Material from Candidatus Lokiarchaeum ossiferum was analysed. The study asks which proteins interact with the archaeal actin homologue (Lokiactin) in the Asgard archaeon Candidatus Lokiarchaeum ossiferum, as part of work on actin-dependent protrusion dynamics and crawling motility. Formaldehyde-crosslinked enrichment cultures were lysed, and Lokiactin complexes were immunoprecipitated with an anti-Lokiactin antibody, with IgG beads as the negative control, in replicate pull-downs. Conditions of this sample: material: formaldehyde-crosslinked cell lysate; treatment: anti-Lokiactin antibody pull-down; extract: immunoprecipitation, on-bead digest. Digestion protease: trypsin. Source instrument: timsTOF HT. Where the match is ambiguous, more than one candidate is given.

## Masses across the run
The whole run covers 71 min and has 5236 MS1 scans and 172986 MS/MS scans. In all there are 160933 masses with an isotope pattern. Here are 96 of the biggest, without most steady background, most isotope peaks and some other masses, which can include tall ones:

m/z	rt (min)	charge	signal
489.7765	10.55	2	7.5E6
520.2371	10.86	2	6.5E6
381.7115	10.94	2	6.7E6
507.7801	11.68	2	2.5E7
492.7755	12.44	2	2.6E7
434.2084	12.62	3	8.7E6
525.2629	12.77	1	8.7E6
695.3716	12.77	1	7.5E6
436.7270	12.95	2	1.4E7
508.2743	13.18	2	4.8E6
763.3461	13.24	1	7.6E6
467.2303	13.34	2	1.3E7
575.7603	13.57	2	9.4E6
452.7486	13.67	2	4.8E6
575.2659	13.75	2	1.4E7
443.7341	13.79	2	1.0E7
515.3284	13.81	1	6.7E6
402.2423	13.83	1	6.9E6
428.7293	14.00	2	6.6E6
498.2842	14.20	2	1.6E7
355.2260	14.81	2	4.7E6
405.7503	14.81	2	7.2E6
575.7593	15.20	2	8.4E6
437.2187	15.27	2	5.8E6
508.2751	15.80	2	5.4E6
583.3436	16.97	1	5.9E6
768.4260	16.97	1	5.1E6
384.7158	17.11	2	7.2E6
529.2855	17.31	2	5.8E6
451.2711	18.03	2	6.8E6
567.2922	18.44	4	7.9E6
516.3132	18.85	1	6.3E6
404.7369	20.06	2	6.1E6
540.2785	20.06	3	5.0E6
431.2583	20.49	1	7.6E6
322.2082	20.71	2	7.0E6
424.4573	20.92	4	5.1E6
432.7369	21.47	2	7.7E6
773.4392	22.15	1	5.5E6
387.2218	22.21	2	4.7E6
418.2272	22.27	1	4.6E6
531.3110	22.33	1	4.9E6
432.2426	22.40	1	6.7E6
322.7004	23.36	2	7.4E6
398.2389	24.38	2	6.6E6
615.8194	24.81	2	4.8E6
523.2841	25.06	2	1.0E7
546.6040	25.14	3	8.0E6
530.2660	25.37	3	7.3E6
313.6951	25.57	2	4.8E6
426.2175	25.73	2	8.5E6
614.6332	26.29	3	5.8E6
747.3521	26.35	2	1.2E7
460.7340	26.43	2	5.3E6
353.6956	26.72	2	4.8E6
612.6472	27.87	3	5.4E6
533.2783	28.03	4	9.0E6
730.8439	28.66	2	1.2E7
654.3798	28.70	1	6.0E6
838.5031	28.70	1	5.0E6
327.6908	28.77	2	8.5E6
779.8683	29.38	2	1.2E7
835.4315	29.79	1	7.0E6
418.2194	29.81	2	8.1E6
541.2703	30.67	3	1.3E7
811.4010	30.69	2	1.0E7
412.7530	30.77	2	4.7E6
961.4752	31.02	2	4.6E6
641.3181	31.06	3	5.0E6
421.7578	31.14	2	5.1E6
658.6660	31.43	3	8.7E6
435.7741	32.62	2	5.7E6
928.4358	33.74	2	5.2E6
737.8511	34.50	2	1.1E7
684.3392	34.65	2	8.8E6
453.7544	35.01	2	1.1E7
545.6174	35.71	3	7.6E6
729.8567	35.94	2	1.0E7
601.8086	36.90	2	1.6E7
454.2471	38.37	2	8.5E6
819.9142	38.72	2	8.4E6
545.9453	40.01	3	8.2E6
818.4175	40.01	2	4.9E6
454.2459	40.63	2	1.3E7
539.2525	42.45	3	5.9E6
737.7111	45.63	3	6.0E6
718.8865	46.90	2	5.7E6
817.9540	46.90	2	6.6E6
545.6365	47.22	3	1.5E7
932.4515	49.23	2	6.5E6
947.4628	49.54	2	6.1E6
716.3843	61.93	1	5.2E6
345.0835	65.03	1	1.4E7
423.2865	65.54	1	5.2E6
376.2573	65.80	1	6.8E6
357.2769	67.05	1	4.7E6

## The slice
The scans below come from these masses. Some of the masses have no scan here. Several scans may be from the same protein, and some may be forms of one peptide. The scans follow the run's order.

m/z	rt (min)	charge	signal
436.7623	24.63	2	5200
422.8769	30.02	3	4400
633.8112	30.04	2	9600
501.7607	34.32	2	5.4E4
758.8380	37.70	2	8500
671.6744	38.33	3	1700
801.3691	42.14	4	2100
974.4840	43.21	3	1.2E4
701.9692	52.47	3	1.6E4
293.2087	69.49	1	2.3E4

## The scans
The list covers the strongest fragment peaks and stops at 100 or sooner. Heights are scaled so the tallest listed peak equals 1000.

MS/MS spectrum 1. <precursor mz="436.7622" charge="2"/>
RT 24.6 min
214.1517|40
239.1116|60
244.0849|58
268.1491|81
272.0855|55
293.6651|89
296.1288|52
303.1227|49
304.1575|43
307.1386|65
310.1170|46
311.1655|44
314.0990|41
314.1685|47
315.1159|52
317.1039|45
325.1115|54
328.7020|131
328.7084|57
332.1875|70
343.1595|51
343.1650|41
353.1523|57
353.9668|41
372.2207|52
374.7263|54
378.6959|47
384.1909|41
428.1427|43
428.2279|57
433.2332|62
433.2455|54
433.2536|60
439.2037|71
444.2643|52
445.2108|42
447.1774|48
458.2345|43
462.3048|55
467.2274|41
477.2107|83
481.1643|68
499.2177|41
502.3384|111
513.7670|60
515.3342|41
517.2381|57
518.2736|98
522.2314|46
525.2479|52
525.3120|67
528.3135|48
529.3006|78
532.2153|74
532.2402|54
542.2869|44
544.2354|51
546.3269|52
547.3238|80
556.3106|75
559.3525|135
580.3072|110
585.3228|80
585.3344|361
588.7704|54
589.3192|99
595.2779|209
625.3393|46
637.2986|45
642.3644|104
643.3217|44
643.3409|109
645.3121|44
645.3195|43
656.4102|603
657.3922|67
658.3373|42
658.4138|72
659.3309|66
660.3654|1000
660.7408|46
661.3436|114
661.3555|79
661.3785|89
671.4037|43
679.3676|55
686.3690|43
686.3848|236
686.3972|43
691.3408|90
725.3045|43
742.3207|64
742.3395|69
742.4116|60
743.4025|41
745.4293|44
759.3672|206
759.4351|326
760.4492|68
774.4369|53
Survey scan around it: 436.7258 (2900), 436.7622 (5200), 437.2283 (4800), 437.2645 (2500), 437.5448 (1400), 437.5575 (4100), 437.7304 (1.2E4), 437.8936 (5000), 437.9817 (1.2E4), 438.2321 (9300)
Candidates, best first:
1. IVNLTQGK: probable, 85%
2. another sequence or form: unlikely, 15%
Ions assigned: y3 = 332.1875 | y4 = 433.2455 | y5 = 546.3269 | y6 = 660.3654 | y7 = 759.4351 | y5-H2O = 528.3135 | y5-NH3 = 529.3006 | y6-H2O = 642.3644 | y6-NH3 = 643.3409 | y7-NH3 = 742.4116

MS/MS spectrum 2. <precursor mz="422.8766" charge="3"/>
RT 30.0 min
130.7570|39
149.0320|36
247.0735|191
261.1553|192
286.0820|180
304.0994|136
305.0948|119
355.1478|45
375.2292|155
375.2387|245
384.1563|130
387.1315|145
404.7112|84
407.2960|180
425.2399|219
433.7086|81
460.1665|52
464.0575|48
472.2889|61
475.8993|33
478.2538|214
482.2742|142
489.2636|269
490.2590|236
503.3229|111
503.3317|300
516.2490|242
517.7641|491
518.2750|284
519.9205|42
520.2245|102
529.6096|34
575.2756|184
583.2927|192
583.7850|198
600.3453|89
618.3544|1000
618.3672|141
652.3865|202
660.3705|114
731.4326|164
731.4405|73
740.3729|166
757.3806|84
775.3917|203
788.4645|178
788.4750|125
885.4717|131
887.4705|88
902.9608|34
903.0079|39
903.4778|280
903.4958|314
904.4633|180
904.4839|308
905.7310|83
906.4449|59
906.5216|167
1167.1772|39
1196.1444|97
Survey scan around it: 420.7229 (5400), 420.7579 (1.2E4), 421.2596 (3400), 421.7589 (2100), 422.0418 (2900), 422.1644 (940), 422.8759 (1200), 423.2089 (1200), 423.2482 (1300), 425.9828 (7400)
Candidates, best first:
1. TMMDGIDTVRK: confident, 99%
Ions assigned: y4 = 503.3317 | y5 = 618.3544 | y6 = 731.4405 | y7 = 788.4645 | y8 = 903.4958 | y9++ = 517.7641 | y10++ = 583.2927 | y5-H2O = 600.3453 | y8-H2O = 885.4717 | int(MDG) = 304.0994

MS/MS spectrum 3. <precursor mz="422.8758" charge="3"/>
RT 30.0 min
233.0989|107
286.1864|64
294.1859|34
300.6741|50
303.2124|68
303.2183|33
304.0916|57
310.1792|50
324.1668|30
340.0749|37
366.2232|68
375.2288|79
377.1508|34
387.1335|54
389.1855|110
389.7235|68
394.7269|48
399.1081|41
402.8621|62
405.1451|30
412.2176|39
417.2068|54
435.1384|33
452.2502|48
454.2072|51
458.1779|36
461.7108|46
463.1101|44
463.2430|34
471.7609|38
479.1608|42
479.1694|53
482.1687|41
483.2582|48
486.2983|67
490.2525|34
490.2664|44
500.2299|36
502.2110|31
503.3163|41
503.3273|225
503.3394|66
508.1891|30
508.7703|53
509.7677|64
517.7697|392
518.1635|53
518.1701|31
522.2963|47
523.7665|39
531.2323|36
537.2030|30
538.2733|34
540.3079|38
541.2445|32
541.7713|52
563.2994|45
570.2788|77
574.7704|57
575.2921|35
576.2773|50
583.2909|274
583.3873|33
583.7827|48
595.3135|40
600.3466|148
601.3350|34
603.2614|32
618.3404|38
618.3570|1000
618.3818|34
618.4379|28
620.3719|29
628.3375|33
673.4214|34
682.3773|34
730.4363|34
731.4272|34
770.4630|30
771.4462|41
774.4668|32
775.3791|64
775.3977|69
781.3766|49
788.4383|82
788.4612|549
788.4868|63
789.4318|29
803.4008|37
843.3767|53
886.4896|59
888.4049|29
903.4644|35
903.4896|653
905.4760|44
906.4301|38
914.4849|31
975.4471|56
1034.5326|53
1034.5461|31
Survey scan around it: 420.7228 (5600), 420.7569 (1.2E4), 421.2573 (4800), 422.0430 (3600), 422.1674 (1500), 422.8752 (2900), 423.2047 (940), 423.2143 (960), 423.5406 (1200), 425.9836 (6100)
The same precursor as scan 2 and at about the same time. Recurring here: scan 2's y4, y5, y6, y7, y8, y9++ and y10++.
Candidates, best first:
1. TMMDGIDTVRK: confident, 99%
Ions assigned: y2 = 303.2124 | y4 = 503.3273 | y5 = 618.3570 | y6 = 731.4272 | y6++ = 366.2232 | y7 = 788.4612 | y8 = 903.4896 | y8++ = 452.2502 | y9 = 1034.5326 | y9++ = 517.7697 | y10++ = 583.2909 | b2 = 233.0989 | b4 = 479.1608 | y2-NH3 = 286.1864 | y4-NH3 = 486.2983 | y5-H2O = 600.3466 | y5-NH3 = 601.3350 | y5-H2O++ = 300.6741 | y7-H2O = 770.4630 | y7-NH3 = 771.4462 | y9-H2O++ = 508.7703 | y10-NH3++ = 574.7704 | b5-H2O = 518.1701 | precursor-NH3+++ = 417.2068 | int(MMDG) = 435.1384

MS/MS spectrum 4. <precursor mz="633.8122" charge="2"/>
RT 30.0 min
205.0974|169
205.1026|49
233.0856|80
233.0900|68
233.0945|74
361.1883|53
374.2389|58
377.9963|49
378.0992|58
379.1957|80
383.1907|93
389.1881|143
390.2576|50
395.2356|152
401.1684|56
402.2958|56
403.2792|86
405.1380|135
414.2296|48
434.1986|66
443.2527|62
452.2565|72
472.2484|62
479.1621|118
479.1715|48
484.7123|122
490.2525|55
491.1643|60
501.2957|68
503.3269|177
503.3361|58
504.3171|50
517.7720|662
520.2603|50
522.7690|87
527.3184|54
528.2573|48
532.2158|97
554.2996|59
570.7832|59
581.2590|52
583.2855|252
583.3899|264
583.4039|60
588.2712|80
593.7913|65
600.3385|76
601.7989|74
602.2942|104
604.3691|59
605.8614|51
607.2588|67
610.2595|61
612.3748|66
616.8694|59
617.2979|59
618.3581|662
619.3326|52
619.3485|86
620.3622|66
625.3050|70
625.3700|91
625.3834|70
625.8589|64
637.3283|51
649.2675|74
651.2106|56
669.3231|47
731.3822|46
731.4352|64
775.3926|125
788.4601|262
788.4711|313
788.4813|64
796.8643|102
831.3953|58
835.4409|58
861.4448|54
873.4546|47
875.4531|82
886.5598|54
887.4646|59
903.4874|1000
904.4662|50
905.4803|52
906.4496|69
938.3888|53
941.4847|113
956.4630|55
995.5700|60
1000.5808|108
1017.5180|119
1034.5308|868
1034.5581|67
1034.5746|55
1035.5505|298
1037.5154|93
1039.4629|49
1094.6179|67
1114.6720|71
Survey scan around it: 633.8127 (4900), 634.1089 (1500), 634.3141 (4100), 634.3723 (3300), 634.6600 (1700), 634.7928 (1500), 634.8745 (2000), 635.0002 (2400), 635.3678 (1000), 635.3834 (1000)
Same neutral mass as scan 2, at another charge and at about the same time. The peaks in common include scan 2's y4, y5, y6, y7, y8, y9++ and y10++.
Candidates, best first:
1. TMMDGIDTVRK: confident, 99%
Ions assigned: y4 = 503.3269 | y5 = 618.3581 | y6 = 731.4352 | y7 = 788.4601 | y8 = 903.4874 | y8++ = 452.2565 | y9 = 1034.5308 | y9++ = 517.7720 | y10++ = 583.2855 | b2 = 233.0945 | b4 = 479.1621 | b6 = 649.2675 | y5-H2O = 600.3385 | y9-NH3 = 1017.5180 | a2 = 205.1026 | precursor-NH3++ = 625.3050 | int(DGID) = 401.1684 | int(DTVR) = 472.2484

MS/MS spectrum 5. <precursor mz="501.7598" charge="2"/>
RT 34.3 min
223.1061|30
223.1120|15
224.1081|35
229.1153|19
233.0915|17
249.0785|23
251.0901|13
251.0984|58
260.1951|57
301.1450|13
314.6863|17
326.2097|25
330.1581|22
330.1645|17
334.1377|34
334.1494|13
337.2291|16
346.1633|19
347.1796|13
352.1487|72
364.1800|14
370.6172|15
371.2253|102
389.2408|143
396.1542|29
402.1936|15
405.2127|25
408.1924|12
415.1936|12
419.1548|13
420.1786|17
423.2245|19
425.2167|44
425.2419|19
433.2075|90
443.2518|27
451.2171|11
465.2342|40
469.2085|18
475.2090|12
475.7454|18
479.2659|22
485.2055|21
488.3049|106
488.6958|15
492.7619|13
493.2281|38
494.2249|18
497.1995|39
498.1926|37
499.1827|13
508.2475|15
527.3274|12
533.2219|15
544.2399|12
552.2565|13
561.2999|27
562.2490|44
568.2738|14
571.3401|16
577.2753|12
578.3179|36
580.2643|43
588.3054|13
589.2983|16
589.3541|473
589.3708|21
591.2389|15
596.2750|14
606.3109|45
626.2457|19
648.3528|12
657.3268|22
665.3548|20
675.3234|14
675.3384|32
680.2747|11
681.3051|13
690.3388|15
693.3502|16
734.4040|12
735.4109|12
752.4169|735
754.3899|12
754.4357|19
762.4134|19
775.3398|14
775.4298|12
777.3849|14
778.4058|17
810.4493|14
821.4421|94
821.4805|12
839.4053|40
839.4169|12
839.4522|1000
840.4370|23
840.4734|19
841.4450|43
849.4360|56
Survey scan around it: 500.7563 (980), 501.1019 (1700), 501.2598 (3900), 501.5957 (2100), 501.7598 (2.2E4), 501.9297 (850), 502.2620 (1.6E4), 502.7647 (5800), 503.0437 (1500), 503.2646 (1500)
Candidates, best first:
1. YSYTVELK: confident, 99%
Ions assigned: y2 = 260.1951 | y3 = 389.2408 | y4 = 488.3049 | y5 = 589.3541 | y6 = 752.4169 | y7 = 839.4522 | b2 = 251.0984 | y3-H2O = 371.2253 | y5-H2O = 571.3401 | y6-H2O = 734.4040 | y7-H2O = 821.4421 | b2-H2O = 233.0915 | b3-H2O = 396.1542 | b4-H2O = 497.1995 | b5-H2O = 596.2750 | a2 = 223.1061 | precursor-H2O++ = 492.7619 | int(VE) = 229.1153 | int(TVE) = 330.1645 | int(SYT-H2O) = 334.1377 | int(SYT) = 352.1487 | int(TVEL) = 443.2518 | int(SYTV) = 451.2171 | int(YTVE) = 493.2281

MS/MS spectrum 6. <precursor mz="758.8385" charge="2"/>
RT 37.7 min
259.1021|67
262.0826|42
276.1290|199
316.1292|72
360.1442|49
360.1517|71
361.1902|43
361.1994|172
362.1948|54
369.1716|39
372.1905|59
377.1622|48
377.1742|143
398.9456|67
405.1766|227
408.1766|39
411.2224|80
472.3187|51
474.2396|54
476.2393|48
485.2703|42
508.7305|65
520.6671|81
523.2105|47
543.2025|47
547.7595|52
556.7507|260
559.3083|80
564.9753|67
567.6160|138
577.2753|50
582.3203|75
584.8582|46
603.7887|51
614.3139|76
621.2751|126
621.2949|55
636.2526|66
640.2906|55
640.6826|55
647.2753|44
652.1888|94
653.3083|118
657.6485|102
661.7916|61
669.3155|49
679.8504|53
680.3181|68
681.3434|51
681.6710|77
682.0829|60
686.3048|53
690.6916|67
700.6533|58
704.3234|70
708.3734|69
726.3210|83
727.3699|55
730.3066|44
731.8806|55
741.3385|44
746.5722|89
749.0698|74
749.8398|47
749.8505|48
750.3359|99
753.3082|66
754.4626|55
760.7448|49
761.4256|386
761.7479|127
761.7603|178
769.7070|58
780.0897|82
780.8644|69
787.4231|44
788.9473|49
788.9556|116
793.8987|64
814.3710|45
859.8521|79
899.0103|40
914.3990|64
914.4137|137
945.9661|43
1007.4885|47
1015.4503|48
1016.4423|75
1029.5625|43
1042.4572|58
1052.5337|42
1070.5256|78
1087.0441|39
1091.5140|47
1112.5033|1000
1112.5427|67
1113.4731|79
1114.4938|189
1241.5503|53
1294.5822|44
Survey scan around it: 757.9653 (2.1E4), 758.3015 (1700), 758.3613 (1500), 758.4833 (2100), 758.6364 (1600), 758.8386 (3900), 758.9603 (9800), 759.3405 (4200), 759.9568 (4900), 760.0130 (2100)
Candidates, best first:
1. FGAEPTTSSYDWR: confident, 99%
Ions assigned: y2 = 361.1994 | y5 = 726.3210 | y7 = 914.3990 | y8 = 1015.4503 | y9 = 1112.5033 | y9++ = 556.7507 | y10 = 1241.5503 | y10++ = 621.2751 | b3 = 276.1290 | b4 = 405.1766 | b7 = 704.3234 | y11-H2O = 1294.5822 | b7-H2O = 686.3048 | precursor-H2O++ = 749.8398 | precursor-NH3++ = 750.3359

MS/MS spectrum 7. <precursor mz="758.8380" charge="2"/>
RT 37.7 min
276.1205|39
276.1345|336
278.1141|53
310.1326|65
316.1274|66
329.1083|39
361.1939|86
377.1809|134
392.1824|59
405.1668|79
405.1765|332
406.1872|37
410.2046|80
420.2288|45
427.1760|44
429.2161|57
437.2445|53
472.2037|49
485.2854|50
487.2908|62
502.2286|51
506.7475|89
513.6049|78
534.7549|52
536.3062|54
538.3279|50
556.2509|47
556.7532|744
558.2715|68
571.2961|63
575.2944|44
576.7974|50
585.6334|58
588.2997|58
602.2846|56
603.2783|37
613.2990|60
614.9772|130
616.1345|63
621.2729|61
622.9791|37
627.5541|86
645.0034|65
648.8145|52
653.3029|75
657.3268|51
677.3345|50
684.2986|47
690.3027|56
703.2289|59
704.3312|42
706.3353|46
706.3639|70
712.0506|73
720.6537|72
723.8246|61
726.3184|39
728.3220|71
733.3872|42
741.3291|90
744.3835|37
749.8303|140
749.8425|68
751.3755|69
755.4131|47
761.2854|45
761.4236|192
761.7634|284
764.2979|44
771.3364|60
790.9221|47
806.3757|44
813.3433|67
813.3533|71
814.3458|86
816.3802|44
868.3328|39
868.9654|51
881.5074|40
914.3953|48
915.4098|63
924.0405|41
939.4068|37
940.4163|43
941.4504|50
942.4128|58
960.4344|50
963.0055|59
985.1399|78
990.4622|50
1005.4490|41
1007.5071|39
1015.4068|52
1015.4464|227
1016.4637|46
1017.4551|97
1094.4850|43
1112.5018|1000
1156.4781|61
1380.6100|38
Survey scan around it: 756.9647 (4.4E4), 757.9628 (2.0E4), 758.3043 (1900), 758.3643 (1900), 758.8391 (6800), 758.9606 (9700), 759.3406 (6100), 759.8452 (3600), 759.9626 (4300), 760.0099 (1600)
Same precursor as scan 6 and at about the same time. The peaks in common include that scan's b7, y2, y5, y7, y8, y9, y9++ and y10++.
Candidates, best first:
1. FGAEPTTSSYDWR: confident, 99%
Ions assigned: y2 = 361.1939 | y5 = 726.3184 | y6 = 813.3533 | y7 = 914.3953 | y8 = 1015.4464 | y9 = 1112.5018 | y9++ = 556.7532 | y10++ = 621.2729 | b3 = 276.1345 | b4 = 405.1765 | b5 = 502.2286 | b6 = 603.2783 | b7 = 704.3312 | b11 = 1156.4781 | y9-H2O = 1094.4850 | a4 = 377.1809 | precursor-H2O++ = 749.8303 | int(TSS) = 276.1205

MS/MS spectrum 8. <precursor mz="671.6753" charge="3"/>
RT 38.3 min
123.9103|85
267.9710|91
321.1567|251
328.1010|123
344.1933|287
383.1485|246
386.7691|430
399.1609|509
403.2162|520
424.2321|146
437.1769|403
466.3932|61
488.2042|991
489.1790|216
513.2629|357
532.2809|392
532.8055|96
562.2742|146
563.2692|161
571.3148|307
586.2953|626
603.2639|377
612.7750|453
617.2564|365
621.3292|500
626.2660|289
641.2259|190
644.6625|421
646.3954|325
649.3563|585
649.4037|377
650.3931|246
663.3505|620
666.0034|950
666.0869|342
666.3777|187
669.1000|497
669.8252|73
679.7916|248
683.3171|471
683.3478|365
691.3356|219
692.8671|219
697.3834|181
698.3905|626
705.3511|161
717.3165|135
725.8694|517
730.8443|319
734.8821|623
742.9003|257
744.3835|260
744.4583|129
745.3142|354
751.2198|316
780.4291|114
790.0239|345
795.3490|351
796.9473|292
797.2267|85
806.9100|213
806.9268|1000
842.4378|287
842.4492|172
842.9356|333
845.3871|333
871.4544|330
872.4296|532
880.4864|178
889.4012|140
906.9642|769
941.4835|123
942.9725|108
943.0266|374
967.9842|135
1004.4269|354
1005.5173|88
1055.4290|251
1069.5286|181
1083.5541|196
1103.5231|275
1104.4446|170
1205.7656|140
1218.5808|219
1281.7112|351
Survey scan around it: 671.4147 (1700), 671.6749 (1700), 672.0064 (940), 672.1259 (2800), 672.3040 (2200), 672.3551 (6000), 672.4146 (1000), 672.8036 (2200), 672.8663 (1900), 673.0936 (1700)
Candidates, best first:
1. EAEAEVSSHSSHILIFTR: likely, 75%
2. another sequence or form: unlikely, 25%
Ions assigned: y5 = 649.4037 | y11++ = 649.3563 | y12++ = 692.8671 | y14++ = 806.9268 | y15++ = 842.4492 | y16++ = 906.9642 | b12++ = 626.2660 | b12-H2O++ = 617.2564 | precursor-NH3+++ = 666.0034

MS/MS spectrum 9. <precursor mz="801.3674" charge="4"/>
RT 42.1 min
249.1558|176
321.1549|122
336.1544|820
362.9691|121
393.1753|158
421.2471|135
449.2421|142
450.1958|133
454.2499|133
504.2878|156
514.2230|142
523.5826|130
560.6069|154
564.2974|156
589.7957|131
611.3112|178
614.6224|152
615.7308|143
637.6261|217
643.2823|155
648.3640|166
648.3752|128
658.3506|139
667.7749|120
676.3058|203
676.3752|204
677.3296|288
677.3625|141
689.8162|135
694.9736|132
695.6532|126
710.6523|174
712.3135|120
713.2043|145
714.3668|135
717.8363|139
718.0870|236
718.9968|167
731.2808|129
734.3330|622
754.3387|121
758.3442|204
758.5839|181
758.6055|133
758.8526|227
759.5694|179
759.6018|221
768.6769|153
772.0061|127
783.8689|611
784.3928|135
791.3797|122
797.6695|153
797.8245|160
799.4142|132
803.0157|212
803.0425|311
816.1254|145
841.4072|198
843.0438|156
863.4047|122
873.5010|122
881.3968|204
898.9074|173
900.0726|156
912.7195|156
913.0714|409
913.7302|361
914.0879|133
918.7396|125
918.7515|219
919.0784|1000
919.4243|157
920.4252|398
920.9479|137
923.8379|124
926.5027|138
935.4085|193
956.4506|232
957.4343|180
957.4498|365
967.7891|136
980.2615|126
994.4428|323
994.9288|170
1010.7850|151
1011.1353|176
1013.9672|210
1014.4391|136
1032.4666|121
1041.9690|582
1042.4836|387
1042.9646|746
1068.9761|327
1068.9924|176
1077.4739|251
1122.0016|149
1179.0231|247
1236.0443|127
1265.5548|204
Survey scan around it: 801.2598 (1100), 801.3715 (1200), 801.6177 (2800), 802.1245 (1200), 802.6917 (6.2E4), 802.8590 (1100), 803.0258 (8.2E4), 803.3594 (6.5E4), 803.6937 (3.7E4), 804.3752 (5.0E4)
Candidates, best first:
1. TAYIGGIGNDSAGDAC(cam)LVDMQNHHVDTSGVK: probable, 90%
Ions assigned: y11++ = 611.3112 | y13++ = 734.3330 | y14++ = 783.8689 | y15+++ = 560.6069 | y16++ = 920.4252 | y17+++ = 637.6261 | y19++ = 1041.9690 | y19+++ = 694.9736 | y20++ = 1077.4739 | y24+++ = 843.0438 | y27+++ = 918.7396 | y28+++ = 956.4506 | y29+++ = 1010.7850 | y29++++ = 758.3442 | b3 = 336.1544 | b4 = 449.2421 | b7 = 676.3752 | y20-NH3++ = 1068.9761 | b7-H2O = 658.3506 | b11-NH3 = 1032.4666

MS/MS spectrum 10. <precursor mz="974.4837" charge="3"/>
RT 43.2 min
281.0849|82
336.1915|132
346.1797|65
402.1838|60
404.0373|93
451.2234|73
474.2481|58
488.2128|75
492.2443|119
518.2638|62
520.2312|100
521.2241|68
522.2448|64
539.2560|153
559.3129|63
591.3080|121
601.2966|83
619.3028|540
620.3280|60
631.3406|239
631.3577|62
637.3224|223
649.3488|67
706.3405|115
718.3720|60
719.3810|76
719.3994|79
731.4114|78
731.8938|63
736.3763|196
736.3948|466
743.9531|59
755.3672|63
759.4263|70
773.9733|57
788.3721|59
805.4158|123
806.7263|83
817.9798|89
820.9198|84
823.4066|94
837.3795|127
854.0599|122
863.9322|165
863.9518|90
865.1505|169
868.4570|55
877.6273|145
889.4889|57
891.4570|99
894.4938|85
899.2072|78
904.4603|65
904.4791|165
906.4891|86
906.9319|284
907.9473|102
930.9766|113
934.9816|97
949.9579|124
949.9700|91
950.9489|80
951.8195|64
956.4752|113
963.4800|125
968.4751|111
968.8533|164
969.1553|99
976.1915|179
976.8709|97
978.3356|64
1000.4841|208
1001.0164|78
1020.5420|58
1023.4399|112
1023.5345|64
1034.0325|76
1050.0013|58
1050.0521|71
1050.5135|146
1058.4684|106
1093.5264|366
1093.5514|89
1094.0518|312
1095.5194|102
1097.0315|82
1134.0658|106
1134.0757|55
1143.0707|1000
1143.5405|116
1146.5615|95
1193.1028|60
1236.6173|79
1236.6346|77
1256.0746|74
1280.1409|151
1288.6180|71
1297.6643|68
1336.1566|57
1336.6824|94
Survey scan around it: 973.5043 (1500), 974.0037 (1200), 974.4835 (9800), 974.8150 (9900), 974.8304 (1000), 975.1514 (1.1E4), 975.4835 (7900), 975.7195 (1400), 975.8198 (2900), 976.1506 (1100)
Candidates, best first:
1. YSLSSVVSVTSSSQPVTC(cam)NVAHPATNTK: probable, 90%
Ions assigned: y6 = 631.3406 | y14++ = 755.3672 | y18++ = 949.9579 | y19++ = 1000.4841 | y20++ = 1050.0013 | y21++ = 1093.5264 | y22++ = 1143.0707 | y26++ = 1336.1566 | b4 = 451.2234 | b6 = 637.3224 | b7 = 736.3948 | b8 = 823.4066 | b10 = 1023.5345 | y10-NH3++ = 518.2638 | y22-H2O++ = 1134.0658 | b3-H2O = 346.1797 | b5-H2O = 520.2312 | b6-H2O = 619.3028 | b7-H2O = 718.3720 | b8-H2O = 805.4158 | b9-H2O = 904.4791 | a3 = 336.1915 | precursor-H2O+++ = 968.4751

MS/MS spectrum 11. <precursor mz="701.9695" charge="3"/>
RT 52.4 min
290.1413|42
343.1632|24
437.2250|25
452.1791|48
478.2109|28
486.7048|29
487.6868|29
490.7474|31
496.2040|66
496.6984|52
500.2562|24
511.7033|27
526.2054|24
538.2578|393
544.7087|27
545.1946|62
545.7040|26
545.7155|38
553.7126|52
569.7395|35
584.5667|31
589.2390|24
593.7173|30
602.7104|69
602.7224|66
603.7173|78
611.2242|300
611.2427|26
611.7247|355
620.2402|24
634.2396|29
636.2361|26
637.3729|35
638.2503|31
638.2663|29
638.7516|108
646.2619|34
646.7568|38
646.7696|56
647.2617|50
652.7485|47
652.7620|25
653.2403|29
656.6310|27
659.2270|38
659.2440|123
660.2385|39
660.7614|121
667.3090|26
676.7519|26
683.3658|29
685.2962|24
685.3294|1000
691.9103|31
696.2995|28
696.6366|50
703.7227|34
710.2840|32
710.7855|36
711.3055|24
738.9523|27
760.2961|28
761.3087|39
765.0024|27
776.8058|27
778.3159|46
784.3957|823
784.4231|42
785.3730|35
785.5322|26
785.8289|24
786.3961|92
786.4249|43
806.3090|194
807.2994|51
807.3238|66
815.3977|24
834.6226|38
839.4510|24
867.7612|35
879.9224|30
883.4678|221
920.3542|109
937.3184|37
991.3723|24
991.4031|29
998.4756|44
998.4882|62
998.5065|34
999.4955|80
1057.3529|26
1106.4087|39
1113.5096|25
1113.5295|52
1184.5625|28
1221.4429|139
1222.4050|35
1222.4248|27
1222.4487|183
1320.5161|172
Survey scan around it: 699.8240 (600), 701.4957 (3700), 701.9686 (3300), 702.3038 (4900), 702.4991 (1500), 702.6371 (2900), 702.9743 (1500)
Candidates, best first:
1. FHDGSDFNADDVVFTFDR: confident, 99%
Ions assigned: y2 = 290.1413 | y4 = 538.2578 | y5 = 685.3294 | y5++ = 343.1632 | y6 = 784.3957 | y7 = 883.4678 | y8 = 998.4882 | y9 = 1113.5295 | y10 = 1184.5625 | b6 = 659.2440 | b7 = 806.3090 | b8 = 920.3542 | b9 = 991.4031 | b9++ = 496.2040 | b10 = 1106.4087 | b10++ = 553.7126 | b11 = 1221.4429 | b11++ = 611.2242 | b12 = 1320.5161 | b12++ = 660.7614 | b13++ = 710.2840 | y5-H2O = 667.3090 | y8-H2O++ = 490.7474 | b5-H2O = 526.2054 | b9-NH3++ = 487.6868 | b10-H2O++ = 544.7087 | b10-NH3++ = 545.1946 | b11-NH3++ = 602.7104 | a7 = 778.3159 | precursor-NH3+++ = 696.2995 | b11++ isotope = 611.7247 | precursor-NH3+++ isotope = 696.6366 | b13++ isotope = 710.7855 | b11 isotope = 1222.4487

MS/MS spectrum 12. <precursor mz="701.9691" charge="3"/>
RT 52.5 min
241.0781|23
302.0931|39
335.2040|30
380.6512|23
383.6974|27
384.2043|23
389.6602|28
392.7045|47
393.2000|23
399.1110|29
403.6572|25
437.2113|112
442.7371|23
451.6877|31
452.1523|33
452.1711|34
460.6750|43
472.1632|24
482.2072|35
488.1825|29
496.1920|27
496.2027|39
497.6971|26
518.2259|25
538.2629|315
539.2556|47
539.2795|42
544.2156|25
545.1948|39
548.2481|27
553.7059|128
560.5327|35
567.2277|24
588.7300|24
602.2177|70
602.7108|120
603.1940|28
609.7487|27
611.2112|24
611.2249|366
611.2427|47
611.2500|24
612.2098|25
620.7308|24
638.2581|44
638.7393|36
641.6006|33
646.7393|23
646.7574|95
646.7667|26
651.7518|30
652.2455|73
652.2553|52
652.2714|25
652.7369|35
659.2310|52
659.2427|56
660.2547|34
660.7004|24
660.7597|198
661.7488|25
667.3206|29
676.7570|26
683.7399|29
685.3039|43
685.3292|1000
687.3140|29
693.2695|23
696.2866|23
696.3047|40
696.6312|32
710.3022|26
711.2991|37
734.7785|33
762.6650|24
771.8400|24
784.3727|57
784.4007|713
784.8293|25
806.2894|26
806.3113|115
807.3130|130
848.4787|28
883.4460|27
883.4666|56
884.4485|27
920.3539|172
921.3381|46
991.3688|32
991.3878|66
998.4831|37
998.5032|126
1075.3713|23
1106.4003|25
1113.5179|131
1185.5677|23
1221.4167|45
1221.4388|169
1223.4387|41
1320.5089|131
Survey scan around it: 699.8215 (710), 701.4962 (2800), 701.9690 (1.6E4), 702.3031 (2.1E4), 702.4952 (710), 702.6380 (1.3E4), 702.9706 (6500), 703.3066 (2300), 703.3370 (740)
The same precursor as scan 11 and at about the same time. The peaks in common include scan 11's b12, b12++, y4, y5, y6, y7, y8 and y9.
Candidates, best first:
1. FHDGSDFNADDVVFTFDR: confident, 99%
Ions assigned: y3 = 437.2113 | y4 = 538.2629 | y5 = 685.3292 | y6 = 784.4007 | y6++ = 392.7045 | y7 = 883.4666 | y8 = 998.5032 | y9 = 1113.5179 | b5 = 544.2156 | b6 = 659.2427 | b7 = 806.3113 | b7++ = 403.6572 | b8 = 920.3539 | b8++ = 460.6750 | b9 = 991.3878 | b9++ = 496.2027 | b10 = 1106.4003 | b10++ = 553.7059 | b11 = 1221.4388 | b11++ = 611.2249 | b12 = 1320.5089 | b12++ = 660.7597 | b13++ = 710.3022 | y5-H2O = 667.3206 | y6-H2O++ = 383.6974 | y13-H2O++ = 771.8400 | b8-NH3++ = 452.1711 | b10-NH3++ = 545.1948 | b11-H2O++ = 602.2177 | b11-NH3++ = 602.7108 | b12-H2O++ = 651.7518 | b12-NH3++ = 652.2455 | precursor-NH3+++ = 696.3047

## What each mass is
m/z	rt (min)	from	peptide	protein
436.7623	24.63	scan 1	IVNLTQGK	ADP-dependent ribose-1-phosphate kinase (A0ABY6HNW8)
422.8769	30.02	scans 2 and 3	TMMDGIDTVRK	Peptidase C-terminal archaeal/bacterial domain-containing protein (A0ABY6HY70)
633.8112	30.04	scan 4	TMMDGIDTVRK	Peptidase C-terminal archaeal/bacterial domain-containing protein (A0ABY6HY70)
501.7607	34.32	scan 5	YSYTVELK	Solute-binding protein family 5 domain-containing protein (A0ABY6HPX9)
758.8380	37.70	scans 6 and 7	FGAEPTTSSYDWR	Peptidase C-terminal archaeal/bacterial domain-containing protein (A0ABY6HY70)
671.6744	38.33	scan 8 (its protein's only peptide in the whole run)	EAEAEVSSHSSHILIFTR (uncertain)	DUF4261 domain-containing protein (A0ABY6HUT1), if the peptide is right (rests on one peptide)
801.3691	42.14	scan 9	TAYIGGIGNDSAGDAC(cam)LVDMQNHHVDTSGVK	ADP-dependent ribose-1-phosphate kinase (A0ABY6HNW8)
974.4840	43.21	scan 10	YSLSSVVSVTSSSQPVTC(cam)NVAHPATNTK	-
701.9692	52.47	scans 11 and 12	FHDGSDFNADDVVFTFDR	Solute-binding protein family 5 domain-containing protein (A0ABY6HPX9)
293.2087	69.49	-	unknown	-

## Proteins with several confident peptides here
- Scans 1 and 9: 2 peptides of ADP-dependent ribose-1-phosphate kinase (NEF87_001482, A0ABY6HNW8). These scans cover residues 78-108 and 242-249 of its 341 residues.
- Scans 2, 3, 4, 6 and 7: 2 peptides of Peptidase C-terminal archaeal/bacterial domain-containing protein (NEF87_003669, A0ABY6HY70). These scans cover residues 295-307 and 447-457 of its 552 residues.
- Scans 5, 11 and 12: 2 peptides of Solute-binding protein family 5 domain-containing protein (NEF87_000722, A0ABY6HPX9). These scans cover residues 99-106 and 111-128 of its 596 residues.